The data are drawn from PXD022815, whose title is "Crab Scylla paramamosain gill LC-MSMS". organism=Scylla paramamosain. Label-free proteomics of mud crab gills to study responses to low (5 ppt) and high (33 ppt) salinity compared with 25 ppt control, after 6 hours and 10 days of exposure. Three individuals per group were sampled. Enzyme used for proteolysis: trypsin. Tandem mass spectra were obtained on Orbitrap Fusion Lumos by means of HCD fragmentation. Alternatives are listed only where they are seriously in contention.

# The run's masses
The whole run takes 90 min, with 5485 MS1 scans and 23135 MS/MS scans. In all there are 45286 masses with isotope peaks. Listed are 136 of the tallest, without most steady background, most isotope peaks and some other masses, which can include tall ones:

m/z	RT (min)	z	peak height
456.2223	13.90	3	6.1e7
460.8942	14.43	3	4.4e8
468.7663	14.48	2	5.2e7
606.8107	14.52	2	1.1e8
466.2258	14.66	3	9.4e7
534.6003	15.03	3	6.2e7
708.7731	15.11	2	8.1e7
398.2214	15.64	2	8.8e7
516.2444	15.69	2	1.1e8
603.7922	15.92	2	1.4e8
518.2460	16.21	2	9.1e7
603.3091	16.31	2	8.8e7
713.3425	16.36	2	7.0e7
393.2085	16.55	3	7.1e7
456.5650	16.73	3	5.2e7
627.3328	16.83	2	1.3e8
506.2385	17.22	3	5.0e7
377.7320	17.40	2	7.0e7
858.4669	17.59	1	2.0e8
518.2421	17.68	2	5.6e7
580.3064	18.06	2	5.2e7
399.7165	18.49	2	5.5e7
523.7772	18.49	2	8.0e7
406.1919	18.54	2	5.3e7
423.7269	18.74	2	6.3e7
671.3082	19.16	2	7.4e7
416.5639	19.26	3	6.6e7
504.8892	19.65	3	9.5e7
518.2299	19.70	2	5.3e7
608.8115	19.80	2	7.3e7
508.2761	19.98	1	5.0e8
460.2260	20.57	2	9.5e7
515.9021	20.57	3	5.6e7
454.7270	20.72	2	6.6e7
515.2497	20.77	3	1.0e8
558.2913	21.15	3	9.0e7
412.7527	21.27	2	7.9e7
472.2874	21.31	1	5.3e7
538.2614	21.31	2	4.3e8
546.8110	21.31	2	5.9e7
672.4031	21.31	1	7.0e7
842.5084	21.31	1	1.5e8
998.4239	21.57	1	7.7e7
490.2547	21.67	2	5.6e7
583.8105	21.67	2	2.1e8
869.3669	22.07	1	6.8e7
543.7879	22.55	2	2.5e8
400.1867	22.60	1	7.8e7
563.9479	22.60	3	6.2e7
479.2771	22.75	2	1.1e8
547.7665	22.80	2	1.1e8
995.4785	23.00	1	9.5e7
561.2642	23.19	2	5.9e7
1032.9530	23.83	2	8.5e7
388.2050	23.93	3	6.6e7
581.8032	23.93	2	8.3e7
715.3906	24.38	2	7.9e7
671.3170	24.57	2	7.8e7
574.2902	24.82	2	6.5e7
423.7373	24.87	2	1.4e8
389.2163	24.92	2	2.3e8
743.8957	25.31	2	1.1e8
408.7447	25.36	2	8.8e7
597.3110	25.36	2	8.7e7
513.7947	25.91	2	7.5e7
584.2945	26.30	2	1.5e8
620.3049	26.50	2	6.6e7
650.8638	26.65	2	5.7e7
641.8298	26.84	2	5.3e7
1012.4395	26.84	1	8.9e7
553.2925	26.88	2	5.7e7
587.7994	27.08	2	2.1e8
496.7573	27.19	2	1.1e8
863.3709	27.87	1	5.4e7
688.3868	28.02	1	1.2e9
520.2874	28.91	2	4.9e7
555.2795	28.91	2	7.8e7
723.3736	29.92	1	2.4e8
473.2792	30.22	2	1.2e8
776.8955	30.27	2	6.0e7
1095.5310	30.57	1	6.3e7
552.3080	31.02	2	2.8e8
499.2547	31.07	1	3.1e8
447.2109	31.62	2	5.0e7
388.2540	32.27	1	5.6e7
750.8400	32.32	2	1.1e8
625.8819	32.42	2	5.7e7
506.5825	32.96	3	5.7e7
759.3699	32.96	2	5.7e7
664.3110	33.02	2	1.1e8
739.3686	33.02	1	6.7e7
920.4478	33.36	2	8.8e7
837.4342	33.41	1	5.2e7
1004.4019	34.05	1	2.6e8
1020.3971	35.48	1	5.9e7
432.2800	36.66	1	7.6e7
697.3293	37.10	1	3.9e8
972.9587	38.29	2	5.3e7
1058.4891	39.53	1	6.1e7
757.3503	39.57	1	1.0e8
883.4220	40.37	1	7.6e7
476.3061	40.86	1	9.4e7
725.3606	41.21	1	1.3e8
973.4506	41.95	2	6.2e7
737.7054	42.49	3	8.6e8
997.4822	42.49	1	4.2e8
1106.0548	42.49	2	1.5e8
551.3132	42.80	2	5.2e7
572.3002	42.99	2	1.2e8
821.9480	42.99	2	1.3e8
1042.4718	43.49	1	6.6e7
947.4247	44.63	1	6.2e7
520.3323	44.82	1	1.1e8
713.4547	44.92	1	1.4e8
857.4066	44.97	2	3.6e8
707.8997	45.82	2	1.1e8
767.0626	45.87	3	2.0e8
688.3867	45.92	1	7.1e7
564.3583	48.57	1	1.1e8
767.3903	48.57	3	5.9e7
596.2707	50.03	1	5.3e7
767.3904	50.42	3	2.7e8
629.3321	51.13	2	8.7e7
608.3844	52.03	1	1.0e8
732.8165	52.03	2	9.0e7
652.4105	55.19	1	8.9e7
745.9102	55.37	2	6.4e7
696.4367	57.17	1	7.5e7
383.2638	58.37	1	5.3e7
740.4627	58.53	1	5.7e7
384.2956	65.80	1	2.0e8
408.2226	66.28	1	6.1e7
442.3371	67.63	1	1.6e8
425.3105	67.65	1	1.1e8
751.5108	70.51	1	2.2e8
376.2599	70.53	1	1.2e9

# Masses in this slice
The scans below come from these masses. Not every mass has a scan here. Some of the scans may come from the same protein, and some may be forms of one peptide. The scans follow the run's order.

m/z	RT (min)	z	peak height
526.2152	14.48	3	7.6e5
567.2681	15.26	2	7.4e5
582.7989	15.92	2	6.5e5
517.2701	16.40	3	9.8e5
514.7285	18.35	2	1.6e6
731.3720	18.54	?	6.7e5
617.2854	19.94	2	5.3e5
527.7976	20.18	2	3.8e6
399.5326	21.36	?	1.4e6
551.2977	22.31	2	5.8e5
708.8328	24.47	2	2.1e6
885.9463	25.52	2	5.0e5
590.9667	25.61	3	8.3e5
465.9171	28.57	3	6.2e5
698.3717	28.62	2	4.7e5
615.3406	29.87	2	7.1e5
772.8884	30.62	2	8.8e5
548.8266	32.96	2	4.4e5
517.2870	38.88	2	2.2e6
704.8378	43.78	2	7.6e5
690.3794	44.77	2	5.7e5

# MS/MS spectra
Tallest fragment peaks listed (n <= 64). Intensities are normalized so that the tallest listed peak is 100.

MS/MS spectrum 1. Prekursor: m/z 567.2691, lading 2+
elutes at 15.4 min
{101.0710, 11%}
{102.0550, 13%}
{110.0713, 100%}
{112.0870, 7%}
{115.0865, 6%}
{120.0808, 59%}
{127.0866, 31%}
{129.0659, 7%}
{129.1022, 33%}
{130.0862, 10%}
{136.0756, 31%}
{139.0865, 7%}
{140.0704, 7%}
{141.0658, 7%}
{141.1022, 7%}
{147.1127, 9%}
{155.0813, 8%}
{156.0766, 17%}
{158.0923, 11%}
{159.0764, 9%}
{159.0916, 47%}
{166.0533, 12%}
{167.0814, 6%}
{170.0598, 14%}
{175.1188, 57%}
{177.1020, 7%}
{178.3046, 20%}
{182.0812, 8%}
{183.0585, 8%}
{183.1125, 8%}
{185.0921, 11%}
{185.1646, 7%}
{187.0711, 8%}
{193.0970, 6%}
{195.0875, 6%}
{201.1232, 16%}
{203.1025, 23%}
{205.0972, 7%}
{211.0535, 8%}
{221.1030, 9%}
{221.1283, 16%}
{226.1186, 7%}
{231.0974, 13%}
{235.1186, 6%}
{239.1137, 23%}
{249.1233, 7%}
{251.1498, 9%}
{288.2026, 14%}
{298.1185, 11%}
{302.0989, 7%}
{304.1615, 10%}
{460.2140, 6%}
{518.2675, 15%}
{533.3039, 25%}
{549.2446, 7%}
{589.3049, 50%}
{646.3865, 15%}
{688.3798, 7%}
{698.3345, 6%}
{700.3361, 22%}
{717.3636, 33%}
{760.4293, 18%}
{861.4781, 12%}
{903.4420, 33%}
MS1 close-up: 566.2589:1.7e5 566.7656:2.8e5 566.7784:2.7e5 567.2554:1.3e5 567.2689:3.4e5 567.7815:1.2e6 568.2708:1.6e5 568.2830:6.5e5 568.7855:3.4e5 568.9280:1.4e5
Peptide: TEWQANATGR (prob. 99%)
From: Proteasome subunit alpha type (O3P69_001052, A0AAW0USB6)
Annotation: [(175.12, "y1+"), (518.27, "y5+"), (589.30, "y6+"), (717.36, "y7+"), (903.44, "y8+"), (231.10, "b2+"), (158.09, "y1-NH3+"), (700.34, "y7-NH3+"), (203.10, "a2+"), (101.07, "imm. Q"), (102.06, "imm. E"), (112.09, "imm. R-NH3"), (159.09, "imm. W")]

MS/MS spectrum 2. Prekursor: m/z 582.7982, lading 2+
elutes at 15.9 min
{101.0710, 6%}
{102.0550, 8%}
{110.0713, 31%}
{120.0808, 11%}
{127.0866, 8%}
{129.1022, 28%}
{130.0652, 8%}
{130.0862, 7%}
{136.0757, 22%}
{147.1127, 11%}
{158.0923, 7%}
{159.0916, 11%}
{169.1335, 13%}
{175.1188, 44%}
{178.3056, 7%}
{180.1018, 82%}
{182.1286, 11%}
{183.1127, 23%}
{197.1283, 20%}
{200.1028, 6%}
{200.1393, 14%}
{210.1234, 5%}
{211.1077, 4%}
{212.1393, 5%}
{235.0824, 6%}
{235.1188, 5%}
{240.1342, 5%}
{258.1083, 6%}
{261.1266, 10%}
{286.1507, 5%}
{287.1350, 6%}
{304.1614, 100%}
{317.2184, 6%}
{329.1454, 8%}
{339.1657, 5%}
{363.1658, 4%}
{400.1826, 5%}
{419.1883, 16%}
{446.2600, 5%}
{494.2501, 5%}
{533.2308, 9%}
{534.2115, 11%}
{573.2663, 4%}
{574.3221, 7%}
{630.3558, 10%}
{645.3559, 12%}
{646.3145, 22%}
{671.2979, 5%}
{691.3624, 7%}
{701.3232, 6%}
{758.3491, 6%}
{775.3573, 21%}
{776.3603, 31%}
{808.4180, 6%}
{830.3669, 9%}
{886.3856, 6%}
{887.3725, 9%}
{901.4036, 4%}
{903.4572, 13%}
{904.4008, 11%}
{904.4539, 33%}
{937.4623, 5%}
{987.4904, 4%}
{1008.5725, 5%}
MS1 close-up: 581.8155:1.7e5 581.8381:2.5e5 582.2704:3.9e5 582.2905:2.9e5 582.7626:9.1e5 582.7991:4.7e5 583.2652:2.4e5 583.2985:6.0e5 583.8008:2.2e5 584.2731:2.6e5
Peptide: QVEYAQEAVK (prob. 99%)
From: Proteasome subunit alpha type (O3P69_001052, A0AAW0USB6)
Annotation: [(147.11, "y1+"), (317.22, "y3+"), (446.26, "y4+"), (574.32, "y5+"), (645.36, "y6+"), (808.42, "y7+"), (937.46, "y8+"), (129.10, "y1-H2O+"), (130.09, "y1-NH3+"), (210.12, "b2-H2O+"), (211.11, "b2-NH3+"), (339.17, "b3-H2O+"), (573.27, "b5-H2O+"), (701.32, "b6-H2O+"), (830.37, "b7-H2O+"), (901.40, "b8-H2O+"), (101.07, "a1+"), (200.14, "a2+"), (102.06, "imm. E"), (136.08, "imm. Y")]

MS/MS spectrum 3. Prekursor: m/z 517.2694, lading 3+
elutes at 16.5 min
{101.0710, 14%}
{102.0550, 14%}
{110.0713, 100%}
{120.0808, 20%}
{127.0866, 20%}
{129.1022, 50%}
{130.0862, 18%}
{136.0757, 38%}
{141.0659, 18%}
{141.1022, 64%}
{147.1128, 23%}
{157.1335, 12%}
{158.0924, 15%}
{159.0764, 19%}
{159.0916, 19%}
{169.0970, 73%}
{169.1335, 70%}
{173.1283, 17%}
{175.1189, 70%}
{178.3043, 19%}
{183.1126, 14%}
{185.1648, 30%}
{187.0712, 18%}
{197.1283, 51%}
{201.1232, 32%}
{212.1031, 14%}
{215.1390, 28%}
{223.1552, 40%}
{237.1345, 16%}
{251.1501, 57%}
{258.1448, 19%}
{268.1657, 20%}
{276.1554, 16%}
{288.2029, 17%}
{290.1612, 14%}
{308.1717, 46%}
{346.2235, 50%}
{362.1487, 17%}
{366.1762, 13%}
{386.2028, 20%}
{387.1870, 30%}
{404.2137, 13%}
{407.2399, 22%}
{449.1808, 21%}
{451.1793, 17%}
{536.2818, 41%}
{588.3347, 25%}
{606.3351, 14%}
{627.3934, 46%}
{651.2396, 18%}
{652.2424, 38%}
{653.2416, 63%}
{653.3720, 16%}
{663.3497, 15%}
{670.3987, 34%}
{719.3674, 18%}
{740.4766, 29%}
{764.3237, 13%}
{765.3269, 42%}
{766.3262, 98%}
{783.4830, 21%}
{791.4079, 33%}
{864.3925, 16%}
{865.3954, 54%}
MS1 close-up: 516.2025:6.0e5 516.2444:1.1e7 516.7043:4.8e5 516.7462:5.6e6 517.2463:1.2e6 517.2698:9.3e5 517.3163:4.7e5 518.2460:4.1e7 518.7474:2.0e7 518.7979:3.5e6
Peptide: GLHVEPNNTAIQEK (prob. 99%)
From: hydroxyacylglutathione hydrolase (O3P69_005610, A0AAW0UA64)
Annotation: [(147.11, "y1+"), (276.16, "y2+"), (404.21, "y3+"), (588.33, "y5+"), (308.17, "b3+"), (407.24, "b4+"), (536.28, "b5+"), (129.10, "y1-H2O+"), (130.09, "y1-NH3+"), (258.14, "y2-H2O+"), (386.20, "y3-H2O+"), (387.19, "y3-NH3+"), (290.16, "b3-H2O+"), (101.07, "imm. Q"), (102.06, "imm. E"), (110.07, "imm. H")]

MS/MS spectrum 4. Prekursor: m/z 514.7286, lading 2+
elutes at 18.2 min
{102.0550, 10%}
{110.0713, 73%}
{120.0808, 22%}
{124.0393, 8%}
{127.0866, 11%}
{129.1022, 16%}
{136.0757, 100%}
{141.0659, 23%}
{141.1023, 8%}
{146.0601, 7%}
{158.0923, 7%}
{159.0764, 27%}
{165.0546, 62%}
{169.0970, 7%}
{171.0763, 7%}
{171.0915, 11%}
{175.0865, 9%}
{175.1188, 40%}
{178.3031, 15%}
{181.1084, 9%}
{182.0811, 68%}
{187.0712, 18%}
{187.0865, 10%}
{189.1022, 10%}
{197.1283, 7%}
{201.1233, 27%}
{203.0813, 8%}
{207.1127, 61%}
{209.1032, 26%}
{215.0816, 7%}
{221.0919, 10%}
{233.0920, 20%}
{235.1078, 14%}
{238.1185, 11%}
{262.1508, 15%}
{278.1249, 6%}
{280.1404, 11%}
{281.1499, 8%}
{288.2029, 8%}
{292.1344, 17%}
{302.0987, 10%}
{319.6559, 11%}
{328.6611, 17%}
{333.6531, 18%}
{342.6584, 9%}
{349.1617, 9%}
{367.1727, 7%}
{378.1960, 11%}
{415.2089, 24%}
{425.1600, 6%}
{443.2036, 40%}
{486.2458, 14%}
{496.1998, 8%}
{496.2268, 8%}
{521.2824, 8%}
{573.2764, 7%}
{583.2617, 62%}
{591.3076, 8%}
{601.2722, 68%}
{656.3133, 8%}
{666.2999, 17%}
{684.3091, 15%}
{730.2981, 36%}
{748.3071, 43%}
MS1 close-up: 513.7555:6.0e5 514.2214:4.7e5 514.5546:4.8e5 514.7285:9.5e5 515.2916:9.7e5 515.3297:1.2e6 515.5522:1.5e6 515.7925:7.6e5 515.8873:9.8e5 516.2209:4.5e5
Peptide: SFAHASM[Oxidation]VY (prob. 99%)
From: Isocitrate dehydrogenase [NADP] (O3P69_015155, A0AAW0T409)
Annotation: [(182.08, "y1+"), (281.15, "y2+"), (235.11, "b2+"), (443.20, "b4+"), (601.27, "b6+"), (748.31, "b7+"), (496.23, "b5-H2O+"), (583.26, "b6-H2O+"), (292.13, "b6-H2O++"), (684.31, "b7-CH4SO+"), (730.30, "b7-H2O+"), (207.11, "a2+"), (415.21, "a4+"), (573.28, "a6+"), (141.07, "int(AS-H2O)"), (159.08, "int(AS)"), (181.11, "int(AH-CO)"), (209.10, "int(AH)"), (280.14, "int(AHA)"), (367.17, "int(AHAS)"), (110.07, "imm. H"), (120.08, "imm. F"), (136.08, "imm. Y")]

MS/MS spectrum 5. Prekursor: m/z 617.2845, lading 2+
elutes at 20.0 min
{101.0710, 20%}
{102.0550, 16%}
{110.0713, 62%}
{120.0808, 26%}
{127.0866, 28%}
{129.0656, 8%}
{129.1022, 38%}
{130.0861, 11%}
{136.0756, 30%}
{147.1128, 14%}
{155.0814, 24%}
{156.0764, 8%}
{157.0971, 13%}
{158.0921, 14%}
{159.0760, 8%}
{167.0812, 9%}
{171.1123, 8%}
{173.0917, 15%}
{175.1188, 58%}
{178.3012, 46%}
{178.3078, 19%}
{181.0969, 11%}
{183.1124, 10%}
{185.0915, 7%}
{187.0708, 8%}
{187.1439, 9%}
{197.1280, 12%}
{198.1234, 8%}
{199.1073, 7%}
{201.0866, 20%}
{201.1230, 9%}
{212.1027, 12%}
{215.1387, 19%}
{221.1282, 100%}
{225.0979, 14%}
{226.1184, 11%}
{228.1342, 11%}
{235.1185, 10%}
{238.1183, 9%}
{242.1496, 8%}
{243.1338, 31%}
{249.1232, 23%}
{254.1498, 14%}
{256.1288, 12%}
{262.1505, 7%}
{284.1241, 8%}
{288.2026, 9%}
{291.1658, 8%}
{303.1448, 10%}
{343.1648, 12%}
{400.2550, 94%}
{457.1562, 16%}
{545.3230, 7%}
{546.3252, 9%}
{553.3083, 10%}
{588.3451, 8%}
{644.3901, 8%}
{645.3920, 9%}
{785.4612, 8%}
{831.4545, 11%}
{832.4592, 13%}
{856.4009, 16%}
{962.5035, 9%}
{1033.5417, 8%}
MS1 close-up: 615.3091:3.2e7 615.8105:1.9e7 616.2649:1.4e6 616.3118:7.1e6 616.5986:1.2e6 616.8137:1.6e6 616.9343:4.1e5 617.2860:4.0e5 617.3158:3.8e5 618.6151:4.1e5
Peptide: TFEPEDDPGVK (prob. 75%)
From: Transaldolase (O3P69_008773, A0AAW0SMW0), if the peptide is right
Annotation: [(147.11, "y1+"), (400.26, "y4+"), (856.40, "y8+"), (249.12, "b2+"), (129.10, "y1-H2O+"), (130.09, "y1-NH3+"), (221.13, "a2+"), (254.15, "int(PGV)"), (457.16, "int(PEDD)"), (102.06, "imm. E"), (120.08, "imm. F")]

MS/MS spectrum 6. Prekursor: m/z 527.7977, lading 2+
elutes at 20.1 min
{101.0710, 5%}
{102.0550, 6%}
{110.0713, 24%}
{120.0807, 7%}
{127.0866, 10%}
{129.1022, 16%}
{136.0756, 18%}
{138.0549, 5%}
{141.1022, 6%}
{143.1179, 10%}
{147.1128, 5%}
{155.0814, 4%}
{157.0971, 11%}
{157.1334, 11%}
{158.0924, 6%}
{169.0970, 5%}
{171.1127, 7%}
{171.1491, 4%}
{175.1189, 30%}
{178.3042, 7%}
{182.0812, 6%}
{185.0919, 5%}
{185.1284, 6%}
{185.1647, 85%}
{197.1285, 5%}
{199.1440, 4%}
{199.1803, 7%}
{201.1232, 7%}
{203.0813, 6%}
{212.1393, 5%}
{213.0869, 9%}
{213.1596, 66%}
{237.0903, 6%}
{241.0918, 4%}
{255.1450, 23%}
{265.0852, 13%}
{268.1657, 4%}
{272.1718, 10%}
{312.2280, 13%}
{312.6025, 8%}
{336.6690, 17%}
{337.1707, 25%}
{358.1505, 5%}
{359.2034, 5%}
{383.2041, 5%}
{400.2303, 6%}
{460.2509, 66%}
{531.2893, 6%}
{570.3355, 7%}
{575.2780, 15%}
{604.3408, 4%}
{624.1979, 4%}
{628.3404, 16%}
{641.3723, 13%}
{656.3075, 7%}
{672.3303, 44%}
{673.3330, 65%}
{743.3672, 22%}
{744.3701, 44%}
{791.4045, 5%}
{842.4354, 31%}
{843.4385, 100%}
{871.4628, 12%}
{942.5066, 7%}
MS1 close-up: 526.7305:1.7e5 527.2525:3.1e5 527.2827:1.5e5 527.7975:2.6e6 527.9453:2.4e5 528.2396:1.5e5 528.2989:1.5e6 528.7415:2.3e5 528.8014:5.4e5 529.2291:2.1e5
Peptide: LVVAPDTSPR (prob. 99%)
From: S-formylglutathione hydrolase (O3P69_008535, A0AAW0SKI5)
Annotation: [(175.12, "y1+"), (272.17, "y2+"), (359.20, "y3+"), (460.25, "y4+"), (575.28, "y5+"), (672.33, "y6+"), (336.67, "y6++"), (743.37, "y7+"), (842.44, "y8+"), (213.16, "b2+"), (312.23, "b3+"), (158.09, "y1-NH3+"), (255.15, "y2-NH3+"), (185.16, "a2+"), (141.10, "int(AP-CO)"), (143.12, "int(VA-CO)"), (157.10, "int(SP-CO)"), (169.10, "int(AP)"), (171.11, "int(VA)"), (171.15, "int(VV-CO)"), (185.09, "int(SP)"), (199.14, "int(VV)"), (213.09, "int(PD)"), (268.17, "int(VAP)")]

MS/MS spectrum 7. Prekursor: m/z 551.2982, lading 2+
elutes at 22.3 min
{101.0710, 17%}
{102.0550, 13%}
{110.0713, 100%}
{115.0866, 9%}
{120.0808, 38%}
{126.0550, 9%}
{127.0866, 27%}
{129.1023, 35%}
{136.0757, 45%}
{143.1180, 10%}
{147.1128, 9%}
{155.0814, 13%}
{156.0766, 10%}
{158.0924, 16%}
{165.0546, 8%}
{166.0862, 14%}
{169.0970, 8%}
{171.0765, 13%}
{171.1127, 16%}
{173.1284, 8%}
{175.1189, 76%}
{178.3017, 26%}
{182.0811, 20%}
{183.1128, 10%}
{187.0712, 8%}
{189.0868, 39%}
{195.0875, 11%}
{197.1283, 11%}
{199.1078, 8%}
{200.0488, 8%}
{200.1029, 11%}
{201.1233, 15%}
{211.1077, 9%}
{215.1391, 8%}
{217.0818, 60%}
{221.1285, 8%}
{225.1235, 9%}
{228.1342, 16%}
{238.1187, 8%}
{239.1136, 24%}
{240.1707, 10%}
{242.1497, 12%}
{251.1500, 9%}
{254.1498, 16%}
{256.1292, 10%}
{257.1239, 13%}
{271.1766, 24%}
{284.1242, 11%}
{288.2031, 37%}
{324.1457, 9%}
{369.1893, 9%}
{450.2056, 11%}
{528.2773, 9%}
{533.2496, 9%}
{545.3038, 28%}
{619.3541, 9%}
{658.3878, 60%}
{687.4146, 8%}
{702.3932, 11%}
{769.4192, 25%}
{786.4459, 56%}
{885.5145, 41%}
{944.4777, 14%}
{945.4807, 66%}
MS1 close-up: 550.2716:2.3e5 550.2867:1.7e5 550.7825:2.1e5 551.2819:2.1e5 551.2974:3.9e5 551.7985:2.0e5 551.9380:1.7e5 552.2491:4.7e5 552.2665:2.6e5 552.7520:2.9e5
Peptide: SEVQLQEIR (prob. 99%)
From: Peroxinectin (O3P69_008672, A0AAW0SLS0)
Annotation: [(175.12, "y1+"), (288.20, "y2+"), (545.30, "y4+"), (658.39, "y5+"), (786.45, "y6+"), (885.51, "y7+"), (217.08, "b2+"), (158.09, "y1-NH3+"), (271.18, "y2-NH3+"), (528.28, "y4-NH3+"), (769.42, "y6-NH3+"), (189.09, "a2+"), (101.07, "imm. Q"), (102.06, "imm. E")]

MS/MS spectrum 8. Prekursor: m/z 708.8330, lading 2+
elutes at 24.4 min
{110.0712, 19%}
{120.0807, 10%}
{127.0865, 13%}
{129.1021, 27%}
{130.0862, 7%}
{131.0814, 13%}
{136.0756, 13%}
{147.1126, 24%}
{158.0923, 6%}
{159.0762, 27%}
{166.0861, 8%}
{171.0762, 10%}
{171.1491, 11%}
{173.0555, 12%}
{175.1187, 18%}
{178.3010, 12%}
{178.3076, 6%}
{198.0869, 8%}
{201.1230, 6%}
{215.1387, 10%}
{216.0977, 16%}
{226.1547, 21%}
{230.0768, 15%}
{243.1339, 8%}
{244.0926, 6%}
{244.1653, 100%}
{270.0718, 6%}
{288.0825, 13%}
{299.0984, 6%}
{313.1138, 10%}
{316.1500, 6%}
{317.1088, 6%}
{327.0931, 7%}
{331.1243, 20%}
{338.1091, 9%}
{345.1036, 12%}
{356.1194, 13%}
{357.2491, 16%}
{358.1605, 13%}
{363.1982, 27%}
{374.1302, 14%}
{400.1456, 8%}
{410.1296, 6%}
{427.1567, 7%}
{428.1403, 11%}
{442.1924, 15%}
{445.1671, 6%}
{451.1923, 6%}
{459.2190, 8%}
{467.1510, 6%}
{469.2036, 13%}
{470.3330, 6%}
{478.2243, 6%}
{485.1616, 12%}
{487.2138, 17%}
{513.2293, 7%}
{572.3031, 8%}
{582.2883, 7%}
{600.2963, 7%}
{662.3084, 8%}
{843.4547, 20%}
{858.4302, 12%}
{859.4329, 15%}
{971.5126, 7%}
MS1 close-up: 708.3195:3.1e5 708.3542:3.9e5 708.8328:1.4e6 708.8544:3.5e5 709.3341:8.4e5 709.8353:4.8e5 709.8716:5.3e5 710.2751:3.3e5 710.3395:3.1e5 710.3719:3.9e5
Peptide: TGGDDGAGGGSDLLPK (prob. 99%)
From: CLIP domain-containing serine protease (PPAF-1, A0A139ZSY5)
Annotation: [(147.11, "y1+"), (244.17, "y2+"), (357.25, "y3+"), (470.33, "y4+"), (843.45, "y9+"), (971.51, "y11+"), (159.08, "b2+"), (216.10, "b3+"), (331.12, "b4+"), (129.10, "y1-H2O+"), (130.09, "y1-NH3+"), (226.15, "y2-H2O+"), (198.09, "b3-H2O+"), (313.11, "b4-H2O+"), (428.14, "b5-H2O+"), (485.16, "b6-H2O+"), (131.08, "a2+"), (230.08, "int(GGD)"), (244.09, "int(DGA)"), (288.08, "int(GDD)"), (316.15, "int(SDL)"), (317.11, "int(GGSD)"), (345.10, "int(GGDD)")]

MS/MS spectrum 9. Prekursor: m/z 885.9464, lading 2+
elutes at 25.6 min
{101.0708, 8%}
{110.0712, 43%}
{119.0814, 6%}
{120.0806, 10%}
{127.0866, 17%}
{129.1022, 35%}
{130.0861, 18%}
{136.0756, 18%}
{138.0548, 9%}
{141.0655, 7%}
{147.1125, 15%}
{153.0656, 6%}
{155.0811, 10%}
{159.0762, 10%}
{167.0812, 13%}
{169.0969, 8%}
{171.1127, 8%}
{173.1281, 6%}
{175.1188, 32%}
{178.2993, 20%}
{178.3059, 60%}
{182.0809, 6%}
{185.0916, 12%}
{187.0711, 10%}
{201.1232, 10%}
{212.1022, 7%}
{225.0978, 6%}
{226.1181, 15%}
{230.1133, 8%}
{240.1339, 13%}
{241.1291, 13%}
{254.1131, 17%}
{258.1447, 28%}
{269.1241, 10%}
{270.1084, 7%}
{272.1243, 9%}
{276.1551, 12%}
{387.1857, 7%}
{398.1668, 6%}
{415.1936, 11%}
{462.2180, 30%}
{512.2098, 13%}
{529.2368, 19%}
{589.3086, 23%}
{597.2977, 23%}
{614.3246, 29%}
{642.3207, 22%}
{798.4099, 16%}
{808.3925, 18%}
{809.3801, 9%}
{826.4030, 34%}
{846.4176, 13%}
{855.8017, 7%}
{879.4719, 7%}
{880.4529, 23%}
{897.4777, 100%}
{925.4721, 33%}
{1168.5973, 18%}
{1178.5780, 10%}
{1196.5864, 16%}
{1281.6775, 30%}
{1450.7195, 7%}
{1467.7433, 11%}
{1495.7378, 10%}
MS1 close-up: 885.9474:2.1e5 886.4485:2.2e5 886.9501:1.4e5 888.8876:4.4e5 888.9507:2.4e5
Peptide: REENLPSVPSSIGEEK (prob. 99%)
From: hydroxyacylglutathione hydrolase (O3P69_005610, A0AAW0UA64)
Annotation: [(147.11, "y1+"), (276.16, "y2+"), (462.22, "y4+"), (846.42, "y8+"), (415.19, "b3+"), (529.24, "b4+"), (642.32, "b5+"), (826.40, "b7+"), (925.47, "b8+"), (1196.59, "b11+"), (1495.74, "b14+"), (129.10, "y1-H2O+"), (130.09, "y1-NH3+"), (258.14, "y2-H2O+"), (387.19, "y3-H2O+"), (269.12, "b2-NH3+"), (398.17, "b3-NH3+"), (512.21, "b4-NH3+"), (808.39, "b7-H2O+"), (809.38, "b7-NH3+"), (1178.58, "b11-H2O+"), (614.32, "a5+"), (798.41, "a7+"), (897.48, "a8+"), (1168.60, "a11+"), (1467.74, "a14+"), (254.11, "int(PSS-H2O)"), (272.12, "int(PSS)")]

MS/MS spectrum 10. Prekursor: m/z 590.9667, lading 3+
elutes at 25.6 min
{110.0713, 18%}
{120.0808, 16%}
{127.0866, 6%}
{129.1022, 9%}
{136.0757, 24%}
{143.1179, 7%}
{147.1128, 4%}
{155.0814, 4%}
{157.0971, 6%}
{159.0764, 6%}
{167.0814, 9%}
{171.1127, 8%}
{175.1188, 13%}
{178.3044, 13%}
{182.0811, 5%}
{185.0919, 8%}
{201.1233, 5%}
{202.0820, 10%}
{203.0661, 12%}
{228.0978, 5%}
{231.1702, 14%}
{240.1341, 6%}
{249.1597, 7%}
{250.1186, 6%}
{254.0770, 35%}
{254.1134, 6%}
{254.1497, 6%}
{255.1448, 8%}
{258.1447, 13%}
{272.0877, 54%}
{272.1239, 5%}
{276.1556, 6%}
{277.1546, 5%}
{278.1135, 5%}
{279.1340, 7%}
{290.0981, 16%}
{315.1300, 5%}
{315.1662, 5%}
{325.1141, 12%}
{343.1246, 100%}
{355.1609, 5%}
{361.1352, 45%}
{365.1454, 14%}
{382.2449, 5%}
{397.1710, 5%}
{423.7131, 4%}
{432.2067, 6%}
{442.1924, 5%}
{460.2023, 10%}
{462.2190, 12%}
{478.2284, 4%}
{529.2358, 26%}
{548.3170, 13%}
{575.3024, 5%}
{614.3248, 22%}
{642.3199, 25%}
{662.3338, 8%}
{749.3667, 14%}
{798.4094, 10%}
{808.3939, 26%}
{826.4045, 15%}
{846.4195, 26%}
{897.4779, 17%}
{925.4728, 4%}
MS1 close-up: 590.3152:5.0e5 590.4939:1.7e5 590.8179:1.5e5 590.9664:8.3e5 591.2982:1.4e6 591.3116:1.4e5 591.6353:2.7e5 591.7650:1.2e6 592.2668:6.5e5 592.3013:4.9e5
Same neutral mass as scan 9, in a different charge state and at about the same time. Recurring here: that scan's b4+, b5+, b7+, b8+, y1+, y2+, y4+ and y8+.
Peptide: REENLPSVPSSIGEEK (prob. 99%)
From: hydroxyacylglutathione hydrolase (O3P69_005610, A0AAW0UA64)
Annotation: [(147.11, "y1+"), (276.16, "y2+"), (462.22, "y4+"), (575.30, "y5+"), (662.33, "y6+"), (749.37, "y7+"), (846.42, "y8+"), (423.71, "y8++"), (529.24, "b4+"), (642.32, "b5+"), (826.40, "b7+"), (925.47, "b8+"), (129.10, "y1-H2O+"), (258.14, "y2-H2O+"), (808.39, "b7-H2O+"), (614.32, "a5+"), (798.41, "a7+"), (897.48, "a8+"), (254.11, "int(PSS-H2O)"), (272.12, "int(PSS)")]

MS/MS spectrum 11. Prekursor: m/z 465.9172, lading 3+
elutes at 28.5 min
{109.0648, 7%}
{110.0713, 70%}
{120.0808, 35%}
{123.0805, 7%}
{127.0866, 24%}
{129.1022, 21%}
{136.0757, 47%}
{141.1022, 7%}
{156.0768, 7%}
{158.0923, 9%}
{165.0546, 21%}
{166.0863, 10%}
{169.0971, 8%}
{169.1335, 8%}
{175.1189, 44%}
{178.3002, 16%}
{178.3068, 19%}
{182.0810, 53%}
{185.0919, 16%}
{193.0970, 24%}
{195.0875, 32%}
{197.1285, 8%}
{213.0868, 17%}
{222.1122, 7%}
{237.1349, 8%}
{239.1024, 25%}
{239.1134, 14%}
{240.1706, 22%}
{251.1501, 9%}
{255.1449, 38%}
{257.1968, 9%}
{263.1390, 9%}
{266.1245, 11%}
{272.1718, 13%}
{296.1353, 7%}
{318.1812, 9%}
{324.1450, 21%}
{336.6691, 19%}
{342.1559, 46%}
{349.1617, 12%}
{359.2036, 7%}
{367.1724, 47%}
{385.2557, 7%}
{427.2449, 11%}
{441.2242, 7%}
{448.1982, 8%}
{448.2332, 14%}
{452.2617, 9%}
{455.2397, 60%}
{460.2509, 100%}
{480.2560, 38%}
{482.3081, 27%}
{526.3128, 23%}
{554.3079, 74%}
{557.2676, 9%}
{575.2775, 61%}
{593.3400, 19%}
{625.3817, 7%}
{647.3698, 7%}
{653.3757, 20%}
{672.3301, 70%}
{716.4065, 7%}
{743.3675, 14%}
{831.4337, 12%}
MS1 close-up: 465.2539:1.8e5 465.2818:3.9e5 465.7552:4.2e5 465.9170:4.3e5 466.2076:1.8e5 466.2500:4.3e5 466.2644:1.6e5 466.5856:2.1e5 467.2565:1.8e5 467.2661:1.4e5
Relative to scan 6, the neutral mass is about 341.15 Da heavier. The peaks in common include scan 6's y1+, y2+, y3+, y4+, y5+, y6+, y6++ and y7+. Moved by the same mass: that scan's b2+ to 554.31 (b5+ here), b3+ to 653.38 (b6+ here).
Peptide: HGFLVVAPDTSPR (prob. 99%)
From: S-formylglutathione hydrolase (O3P69_008535, A0AAW0SKI5)
Annotation: [(175.12, "y1+"), (272.17, "y2+"), (359.20, "y3+"), (460.25, "y4+"), (575.28, "y5+"), (672.33, "y6+"), (336.67, "y6++"), (743.37, "y7+"), (195.09, "b2+"), (342.16, "b3+"), (455.24, "b4+"), (554.31, "b5+"), (653.38, "b6+"), (158.09, "y1-NH3+"), (255.14, "y2-NH3+"), (557.27, "y5-H2O+"), (324.15, "b3-H2O+"), (427.24, "a4+"), (526.31, "a5+"), (625.38, "a6+"), (141.10, "int(AP-CO)"), (169.10, "int(AP)"), (185.09, "int(SP)"), (213.09, "int(PD)"), (318.18, "int(GFL)"), (110.07, "imm. H"), (120.08, "imm. F")]

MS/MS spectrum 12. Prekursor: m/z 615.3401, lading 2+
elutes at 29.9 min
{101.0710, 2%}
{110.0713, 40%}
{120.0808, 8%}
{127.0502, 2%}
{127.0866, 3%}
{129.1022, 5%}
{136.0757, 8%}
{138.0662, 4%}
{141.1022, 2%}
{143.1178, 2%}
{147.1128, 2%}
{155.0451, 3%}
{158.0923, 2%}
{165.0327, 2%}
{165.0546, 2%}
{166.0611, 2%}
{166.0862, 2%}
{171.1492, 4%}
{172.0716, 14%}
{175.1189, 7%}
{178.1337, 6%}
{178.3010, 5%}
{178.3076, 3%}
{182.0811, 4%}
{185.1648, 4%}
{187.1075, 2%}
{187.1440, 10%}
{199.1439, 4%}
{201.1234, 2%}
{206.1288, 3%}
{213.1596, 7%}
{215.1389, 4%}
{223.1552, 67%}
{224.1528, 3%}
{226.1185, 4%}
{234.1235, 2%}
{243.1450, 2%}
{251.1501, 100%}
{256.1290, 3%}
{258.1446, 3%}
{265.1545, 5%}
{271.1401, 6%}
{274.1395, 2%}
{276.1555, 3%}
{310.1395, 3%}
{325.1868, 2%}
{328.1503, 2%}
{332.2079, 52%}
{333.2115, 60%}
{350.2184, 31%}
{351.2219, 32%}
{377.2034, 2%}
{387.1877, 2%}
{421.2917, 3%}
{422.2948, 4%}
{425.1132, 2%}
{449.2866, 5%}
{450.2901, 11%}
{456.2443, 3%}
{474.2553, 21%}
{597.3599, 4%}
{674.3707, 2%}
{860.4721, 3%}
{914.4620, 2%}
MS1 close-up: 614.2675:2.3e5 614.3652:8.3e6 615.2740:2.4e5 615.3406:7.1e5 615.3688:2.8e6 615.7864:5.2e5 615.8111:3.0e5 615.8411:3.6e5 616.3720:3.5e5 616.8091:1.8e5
Peptide: GNVVSVSIPTEK (prob. 90%)
From: RRM domain-containing protein (O3P69_019644, A0AAW0SY18)
Annotation: [(147.11, "y1+"), (276.16, "y2+"), (377.20, "y3+"), (474.26, "y4+"), (674.37, "y6+"), (860.47, "y8+"), (172.07, "b2+"), (271.14, "b3+"), (129.10, "y1-H2O+"), (258.14, "y2-H2O+"), (456.24, "y4-H2O+"), (155.05, "b2-NH3+"), (243.15, "a3+")]

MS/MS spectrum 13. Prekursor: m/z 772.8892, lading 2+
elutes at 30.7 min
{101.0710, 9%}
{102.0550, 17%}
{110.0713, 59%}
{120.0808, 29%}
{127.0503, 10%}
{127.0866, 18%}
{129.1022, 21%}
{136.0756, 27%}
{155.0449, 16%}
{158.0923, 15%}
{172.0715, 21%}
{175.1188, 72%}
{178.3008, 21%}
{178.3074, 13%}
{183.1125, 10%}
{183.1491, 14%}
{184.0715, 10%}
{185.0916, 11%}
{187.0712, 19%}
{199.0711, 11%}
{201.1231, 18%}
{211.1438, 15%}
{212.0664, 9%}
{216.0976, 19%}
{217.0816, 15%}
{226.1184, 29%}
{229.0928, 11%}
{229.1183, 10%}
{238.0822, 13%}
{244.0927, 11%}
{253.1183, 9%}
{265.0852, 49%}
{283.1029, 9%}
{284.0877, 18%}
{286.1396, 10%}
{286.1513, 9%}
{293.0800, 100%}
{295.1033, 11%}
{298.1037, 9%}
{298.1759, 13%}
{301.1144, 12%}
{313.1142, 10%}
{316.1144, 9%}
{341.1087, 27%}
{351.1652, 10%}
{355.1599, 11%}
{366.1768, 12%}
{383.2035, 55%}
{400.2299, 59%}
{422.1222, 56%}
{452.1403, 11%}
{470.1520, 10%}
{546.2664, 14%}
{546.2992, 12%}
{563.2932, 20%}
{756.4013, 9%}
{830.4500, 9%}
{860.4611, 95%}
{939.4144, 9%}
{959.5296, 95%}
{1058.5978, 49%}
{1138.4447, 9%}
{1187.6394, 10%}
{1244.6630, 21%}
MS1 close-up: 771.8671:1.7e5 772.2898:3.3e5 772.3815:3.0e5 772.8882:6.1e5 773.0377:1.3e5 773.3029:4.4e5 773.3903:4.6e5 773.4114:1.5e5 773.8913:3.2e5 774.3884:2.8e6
Peptide: GNEGEVVSPLYPQR (prob. 99%)
From: Cubilin (O3P69_001286, A0AAW0URK2)
Annotation: [(175.12, "y1+"), (400.23, "y3+"), (563.29, "y4+"), (860.46, "y7+"), (959.53, "y8+"), (1058.60, "y9+"), (1187.64, "y10+"), (1244.66, "y11+"), (172.07, "b2+"), (301.11, "b3+"), (158.09, "y1-NH3+"), (286.15, "y2-NH3+"), (383.20, "y3-NH3+"), (546.27, "y4-NH3+"), (756.40, "y6-NH3+"), (155.04, "b2-NH3+"), (283.10, "b3-H2O+"), (284.09, "b3-NH3+"), (341.11, "b4-NH3+"), (470.15, "b5-NH3+"), (183.15, "int(PL-CO)"), (185.09, "int(SP)"), (187.07, "int(EG)"), (201.12, "int(EV-CO)"), (211.14, "int(PL)"), (216.10, "int(NE-CO)"), (226.12, "int(PQ)"), (229.12, "int(EV)"), (244.09, "int(NE)"), (286.14, "int(GEV)"), (298.10, "int(EGE-H2O)"), (298.18, "int(SPL)"), (316.11, "int(EGE)"), (101.07, "imm. Q"), (102.06, "imm. E"), (136.08, "imm. Y")]

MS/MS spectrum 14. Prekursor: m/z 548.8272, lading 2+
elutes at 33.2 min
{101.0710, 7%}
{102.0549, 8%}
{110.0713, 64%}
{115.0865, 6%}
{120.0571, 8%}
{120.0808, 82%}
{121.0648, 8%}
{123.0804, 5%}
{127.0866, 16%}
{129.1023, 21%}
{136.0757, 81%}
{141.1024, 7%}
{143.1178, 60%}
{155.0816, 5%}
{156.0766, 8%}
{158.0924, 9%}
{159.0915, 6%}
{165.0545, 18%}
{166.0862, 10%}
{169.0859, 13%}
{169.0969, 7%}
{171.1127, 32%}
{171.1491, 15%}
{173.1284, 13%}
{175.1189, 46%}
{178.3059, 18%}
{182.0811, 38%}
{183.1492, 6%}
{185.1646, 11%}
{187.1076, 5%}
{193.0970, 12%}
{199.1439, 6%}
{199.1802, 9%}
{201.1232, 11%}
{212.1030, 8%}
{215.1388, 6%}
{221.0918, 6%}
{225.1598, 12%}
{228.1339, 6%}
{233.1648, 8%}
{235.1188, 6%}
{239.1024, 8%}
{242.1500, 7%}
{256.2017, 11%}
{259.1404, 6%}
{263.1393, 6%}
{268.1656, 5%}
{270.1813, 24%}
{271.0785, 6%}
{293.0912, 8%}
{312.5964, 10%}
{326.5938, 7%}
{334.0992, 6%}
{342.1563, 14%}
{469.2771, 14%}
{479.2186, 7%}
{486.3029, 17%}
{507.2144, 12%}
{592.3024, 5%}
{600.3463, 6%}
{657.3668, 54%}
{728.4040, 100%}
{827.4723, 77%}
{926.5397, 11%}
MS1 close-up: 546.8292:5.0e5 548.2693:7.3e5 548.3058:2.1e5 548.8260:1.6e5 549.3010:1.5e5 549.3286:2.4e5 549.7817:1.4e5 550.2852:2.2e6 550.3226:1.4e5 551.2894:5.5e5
Peptide: GLVVAGNPLTR (prob. 99%)
From: Hemocytin (O3P69_017069, A0AAW0TU39)
Annotation: [(175.12, "y1+"), (486.30, "y4+"), (600.35, "y5+"), (657.37, "y6+"), (728.40, "y7+"), (827.47, "y8+"), (926.54, "y9+"), (171.11, "b2+"), (270.18, "b3+"), (158.09, "y1-NH3+"), (259.14, "y2-NH3+"), (469.28, "y4-NH3+"), (143.12, "a2+"), (228.13, "int(VAG)")]

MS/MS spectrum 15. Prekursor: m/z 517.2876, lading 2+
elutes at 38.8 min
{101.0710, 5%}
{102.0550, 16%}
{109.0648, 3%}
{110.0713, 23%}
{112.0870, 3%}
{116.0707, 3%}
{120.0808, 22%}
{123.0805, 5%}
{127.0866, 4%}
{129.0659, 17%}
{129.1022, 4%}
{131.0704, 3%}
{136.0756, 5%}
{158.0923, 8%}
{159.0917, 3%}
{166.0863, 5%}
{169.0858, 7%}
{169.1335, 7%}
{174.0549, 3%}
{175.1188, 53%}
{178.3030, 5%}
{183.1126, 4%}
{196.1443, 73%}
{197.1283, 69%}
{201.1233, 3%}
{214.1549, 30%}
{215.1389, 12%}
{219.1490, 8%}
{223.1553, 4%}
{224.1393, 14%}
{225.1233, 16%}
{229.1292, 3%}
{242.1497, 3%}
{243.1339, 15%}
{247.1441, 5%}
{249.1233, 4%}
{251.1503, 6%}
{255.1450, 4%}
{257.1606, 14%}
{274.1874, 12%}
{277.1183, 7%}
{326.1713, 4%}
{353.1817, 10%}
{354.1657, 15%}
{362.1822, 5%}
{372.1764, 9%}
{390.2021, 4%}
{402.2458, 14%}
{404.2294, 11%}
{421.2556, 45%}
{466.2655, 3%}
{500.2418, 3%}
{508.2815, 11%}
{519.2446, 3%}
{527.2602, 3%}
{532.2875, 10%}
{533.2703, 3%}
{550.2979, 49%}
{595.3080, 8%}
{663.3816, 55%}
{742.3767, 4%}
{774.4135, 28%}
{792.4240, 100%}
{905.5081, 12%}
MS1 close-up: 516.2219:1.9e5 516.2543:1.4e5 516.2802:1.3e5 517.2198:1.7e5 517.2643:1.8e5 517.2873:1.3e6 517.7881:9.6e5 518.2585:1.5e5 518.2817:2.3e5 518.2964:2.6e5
Peptide: QIELEFVR (prob. 99%)
From: CLIP domain-containing serine protease (PPAF-1, A0A139ZSY5)
Annotation: [(175.12, "y1+"), (274.19, "y2+"), (421.26, "y3+"), (550.30, "y4+"), (663.38, "y5+"), (792.42, "y6+"), (905.51, "y7+"), (242.15, "b2+"), (158.09, "y1-NH3+"), (257.16, "y2-NH3+"), (404.23, "y3-NH3+"), (532.29, "y4-H2O+"), (533.27, "y4-NH3+"), (774.41, "y6-H2O+"), (224.14, "b2-H2O+"), (225.12, "b2-NH3+"), (353.18, "b3-H2O+"), (354.17, "b3-NH3+"), (466.27, "b4-H2O+"), (595.31, "b5-H2O+"), (742.38, "b6-H2O+"), (101.07, "a1+"), (214.15, "a2+"), (508.28, "p-H2O++"), (215.14, "int(IE-CO)"), (219.15, "int(FV-CO)"), (243.13, "int(IE)"), (247.14, "int(FV)"), (249.12, "int(EF-CO)"), (277.12, "int(EF)"), (372.18, "int(ELE)"), (390.20, "int(LEF)"), (519.24, "int(ELEF)"), (102.06, "imm. E"), (112.09, "imm. R-NH3"), (120.08, "imm. F")]

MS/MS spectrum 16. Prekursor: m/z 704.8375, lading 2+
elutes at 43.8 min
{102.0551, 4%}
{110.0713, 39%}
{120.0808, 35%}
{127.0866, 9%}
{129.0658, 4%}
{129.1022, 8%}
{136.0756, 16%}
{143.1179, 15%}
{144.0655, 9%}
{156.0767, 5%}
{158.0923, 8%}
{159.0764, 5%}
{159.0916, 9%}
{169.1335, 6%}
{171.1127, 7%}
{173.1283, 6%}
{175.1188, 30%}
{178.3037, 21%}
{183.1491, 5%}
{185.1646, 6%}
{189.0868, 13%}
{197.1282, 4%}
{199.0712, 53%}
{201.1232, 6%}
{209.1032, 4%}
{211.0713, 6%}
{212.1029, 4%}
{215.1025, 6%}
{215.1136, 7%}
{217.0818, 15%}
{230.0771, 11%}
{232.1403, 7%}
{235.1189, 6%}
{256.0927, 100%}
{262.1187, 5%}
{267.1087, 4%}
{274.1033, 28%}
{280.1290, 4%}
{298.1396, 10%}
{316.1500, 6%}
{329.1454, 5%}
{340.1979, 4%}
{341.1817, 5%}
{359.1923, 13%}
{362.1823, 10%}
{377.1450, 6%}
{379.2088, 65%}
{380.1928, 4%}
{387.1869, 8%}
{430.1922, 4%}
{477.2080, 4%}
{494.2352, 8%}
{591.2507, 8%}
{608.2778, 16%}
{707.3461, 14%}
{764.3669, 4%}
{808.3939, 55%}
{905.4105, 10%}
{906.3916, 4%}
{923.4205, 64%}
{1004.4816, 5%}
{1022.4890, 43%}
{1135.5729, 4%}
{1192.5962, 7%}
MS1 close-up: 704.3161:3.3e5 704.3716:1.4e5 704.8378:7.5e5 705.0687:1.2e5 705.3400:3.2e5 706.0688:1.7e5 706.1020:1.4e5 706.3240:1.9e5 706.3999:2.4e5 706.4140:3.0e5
Peptide: DTGLVDTVNDFGR (prob. 99%)
From: Hemocytin (O3P69_017069, A0AAW0TU39)
Annotation: [(175.12, "y1+"), (232.14, "y2+"), (379.21, "y3+"), (494.24, "y4+"), (608.28, "y5+"), (707.35, "y6+"), (808.39, "y7+"), (923.42, "y8+"), (1022.49, "y9+"), (1135.57, "y10+"), (1192.60, "y11+"), (217.08, "b2+"), (274.10, "b3+"), (387.19, "b4+"), (158.09, "y1-NH3+"), (215.11, "y2-NH3+"), (362.18, "y3-NH3+"), (477.21, "y4-NH3+"), (591.25, "y5-NH3+"), (905.41, "y8-H2O+"), (906.39, "y8-NH3+"), (1004.48, "y9-H2O+"), (199.07, "b2-H2O+"), (256.09, "b3-H2O+"), (189.09, "a2+"), (359.19, "a4+"), (143.12, "int(GL-CO)"), (159.08, "int(TG)"), (171.11, "int(GL)"), (173.13, "int(TV-CO)"), (201.12, "int(TV)"), (215.10, "int(VD)"), (230.08, "int(ND)"), (298.14, "int(VDT-H2O)"), (316.15, "int(VDT)"), (329.15, "int(VND)"), (377.15, "int(NDF)"), (430.19, "int(DTVN)"), (120.08, "imm. F")]

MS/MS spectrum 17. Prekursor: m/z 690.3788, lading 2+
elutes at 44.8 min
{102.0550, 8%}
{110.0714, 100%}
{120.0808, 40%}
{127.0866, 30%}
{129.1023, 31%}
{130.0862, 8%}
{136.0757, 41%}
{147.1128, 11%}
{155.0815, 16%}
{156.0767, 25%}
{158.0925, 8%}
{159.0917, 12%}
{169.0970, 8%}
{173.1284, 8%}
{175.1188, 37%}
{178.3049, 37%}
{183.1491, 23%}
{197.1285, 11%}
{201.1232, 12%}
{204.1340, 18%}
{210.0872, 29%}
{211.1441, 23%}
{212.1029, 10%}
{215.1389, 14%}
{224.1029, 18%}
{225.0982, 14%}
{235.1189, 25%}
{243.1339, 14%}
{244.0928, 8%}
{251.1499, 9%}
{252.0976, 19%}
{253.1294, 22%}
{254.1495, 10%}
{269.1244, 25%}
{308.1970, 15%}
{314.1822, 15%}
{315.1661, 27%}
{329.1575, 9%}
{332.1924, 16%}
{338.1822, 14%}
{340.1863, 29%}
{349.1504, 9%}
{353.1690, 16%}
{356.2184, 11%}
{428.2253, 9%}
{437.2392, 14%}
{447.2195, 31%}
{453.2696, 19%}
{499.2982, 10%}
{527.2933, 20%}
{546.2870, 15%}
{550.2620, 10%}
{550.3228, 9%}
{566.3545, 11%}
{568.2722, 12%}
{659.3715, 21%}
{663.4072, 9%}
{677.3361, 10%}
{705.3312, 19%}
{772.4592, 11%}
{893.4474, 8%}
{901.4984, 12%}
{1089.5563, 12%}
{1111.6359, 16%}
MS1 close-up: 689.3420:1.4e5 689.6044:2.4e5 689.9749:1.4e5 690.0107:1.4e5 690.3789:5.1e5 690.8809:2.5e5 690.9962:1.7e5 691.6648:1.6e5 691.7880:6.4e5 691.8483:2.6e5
Peptide: NGPPLEILVDQGK (prob. 99%)
From: S-formylglutathione hydrolase (O3P69_008535, A0AAW0SKI5)
Annotation: [(147.11, "y1+"), (204.13, "y2+"), (332.19, "y3+"), (447.22, "y4+"), (546.29, "y5+"), (659.37, "y6+"), (772.46, "y7+"), (901.50, "y8+"), (1111.64, "y10+"), (269.12, "b3+"), (129.10, "y1-H2O+"), (130.09, "y1-NH3+"), (314.18, "y3-H2O+"), (315.17, "y3-NH3+"), (252.10, "b3-NH3+"), (349.15, "b4-NH3+"), (308.20, "int(PPL)"), (340.19, "int(PLE)"), (356.22, "int(LEI)"), (437.24, "int(PPLE)"), (453.27, "int(PLEI)"), (550.32, "int(PPLEI)"), (566.35, "int(PLEIL)"), (663.41, "int(PPLEIL)"), (102.06, "imm. E")]

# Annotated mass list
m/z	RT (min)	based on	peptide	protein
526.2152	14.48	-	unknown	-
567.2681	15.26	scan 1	TEWQANATGR	Proteasome subunit alpha type (A0AAW0USB6)
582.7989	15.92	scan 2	QVEYAQEAVK	Proteasome subunit alpha type (A0AAW0USB6)
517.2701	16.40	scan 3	GLHVEPNNTAIQEK	hydroxyacylglutathione hydrolase (A0AAW0UA64)
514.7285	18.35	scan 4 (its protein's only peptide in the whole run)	SFAHASM[Oxidation]VY	Isocitrate dehydrogenase [NADP] (A0AAW0T409) (rests on one peptide)
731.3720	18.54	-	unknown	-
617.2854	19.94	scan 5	TFEPEDDPGVK (uncertain)	Transaldolase (A0AAW0SMW0), if the peptide is right
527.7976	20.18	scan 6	LVVAPDTSPR	S-formylglutathione hydrolase (A0AAW0SKI5)
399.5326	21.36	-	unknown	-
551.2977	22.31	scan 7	SEVQLQEIR	Peroxinectin (A0AAW0SLS0)
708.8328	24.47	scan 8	TGGDDGAGGGSDLLPK	PPAF-1
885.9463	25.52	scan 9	REENLPSVPSSIGEEK	hydroxyacylglutathione hydrolase (A0AAW0UA64)
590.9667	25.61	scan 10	REENLPSVPSSIGEEK	hydroxyacylglutathione hydrolase (A0AAW0UA64)
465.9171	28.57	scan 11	HGFLVVAPDTSPR	S-formylglutathione hydrolase (A0AAW0SKI5)
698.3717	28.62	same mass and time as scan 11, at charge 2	HGFLVVAPDTSPR	S-formylglutathione hydrolase (A0AAW0SKI5)
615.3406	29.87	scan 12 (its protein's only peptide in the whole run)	GNVVSVSIPTEK	RRM domain-containing protein (A0AAW0SY18) (rests on one peptide)
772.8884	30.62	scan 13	GNEGEVVSPLYPQR	Cubilin (A0AAW0URK2)
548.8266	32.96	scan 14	GLVVAGNPLTR	Hemocytin (A0AAW0TU39)
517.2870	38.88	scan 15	QIELEFVR	PPAF-1
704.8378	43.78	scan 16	DTGLVDTVNDFGR	Hemocytin (A0AAW0TU39)
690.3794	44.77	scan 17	NGPPLEILVDQGK	S-formylglutathione hydrolase (A0AAW0SKI5)

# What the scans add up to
- Scans 1 and 2: 2 peptides of Proteasome subunit alpha type (O3P69_001052, A0AAW0USB6). These scans cover residues 21-30 and 157-166 of its 250 residues.
- Scans 3, 9 and 10: 2 peptides of hydroxyacylglutathione hydrolase (O3P69_005610, A0AAW0UA64). These scans cover residues 230-243 and 251-266 of its 306 residues.
- Scans 6, 11 and 17: 3 peptides of S-formylglutathione hydrolase (O3P69_008535, A0AAW0SKI5). These scans cover residues 106-118 and 245-257 of its 315 residues.
- Scans 8 and 15: 2 peptides of CLIP domain-containing serine protease (PPAF-1, A0A139ZSY5). These scans cover residues 90-105 and 168-175 of its 376 residues.
- Scans 14 and 16: 2 peptides of Hemocytin (O3P69_017069, A0AAW0TU39). These scans cover residues 3370-3380 and 4521-4533 of its 5471 residues.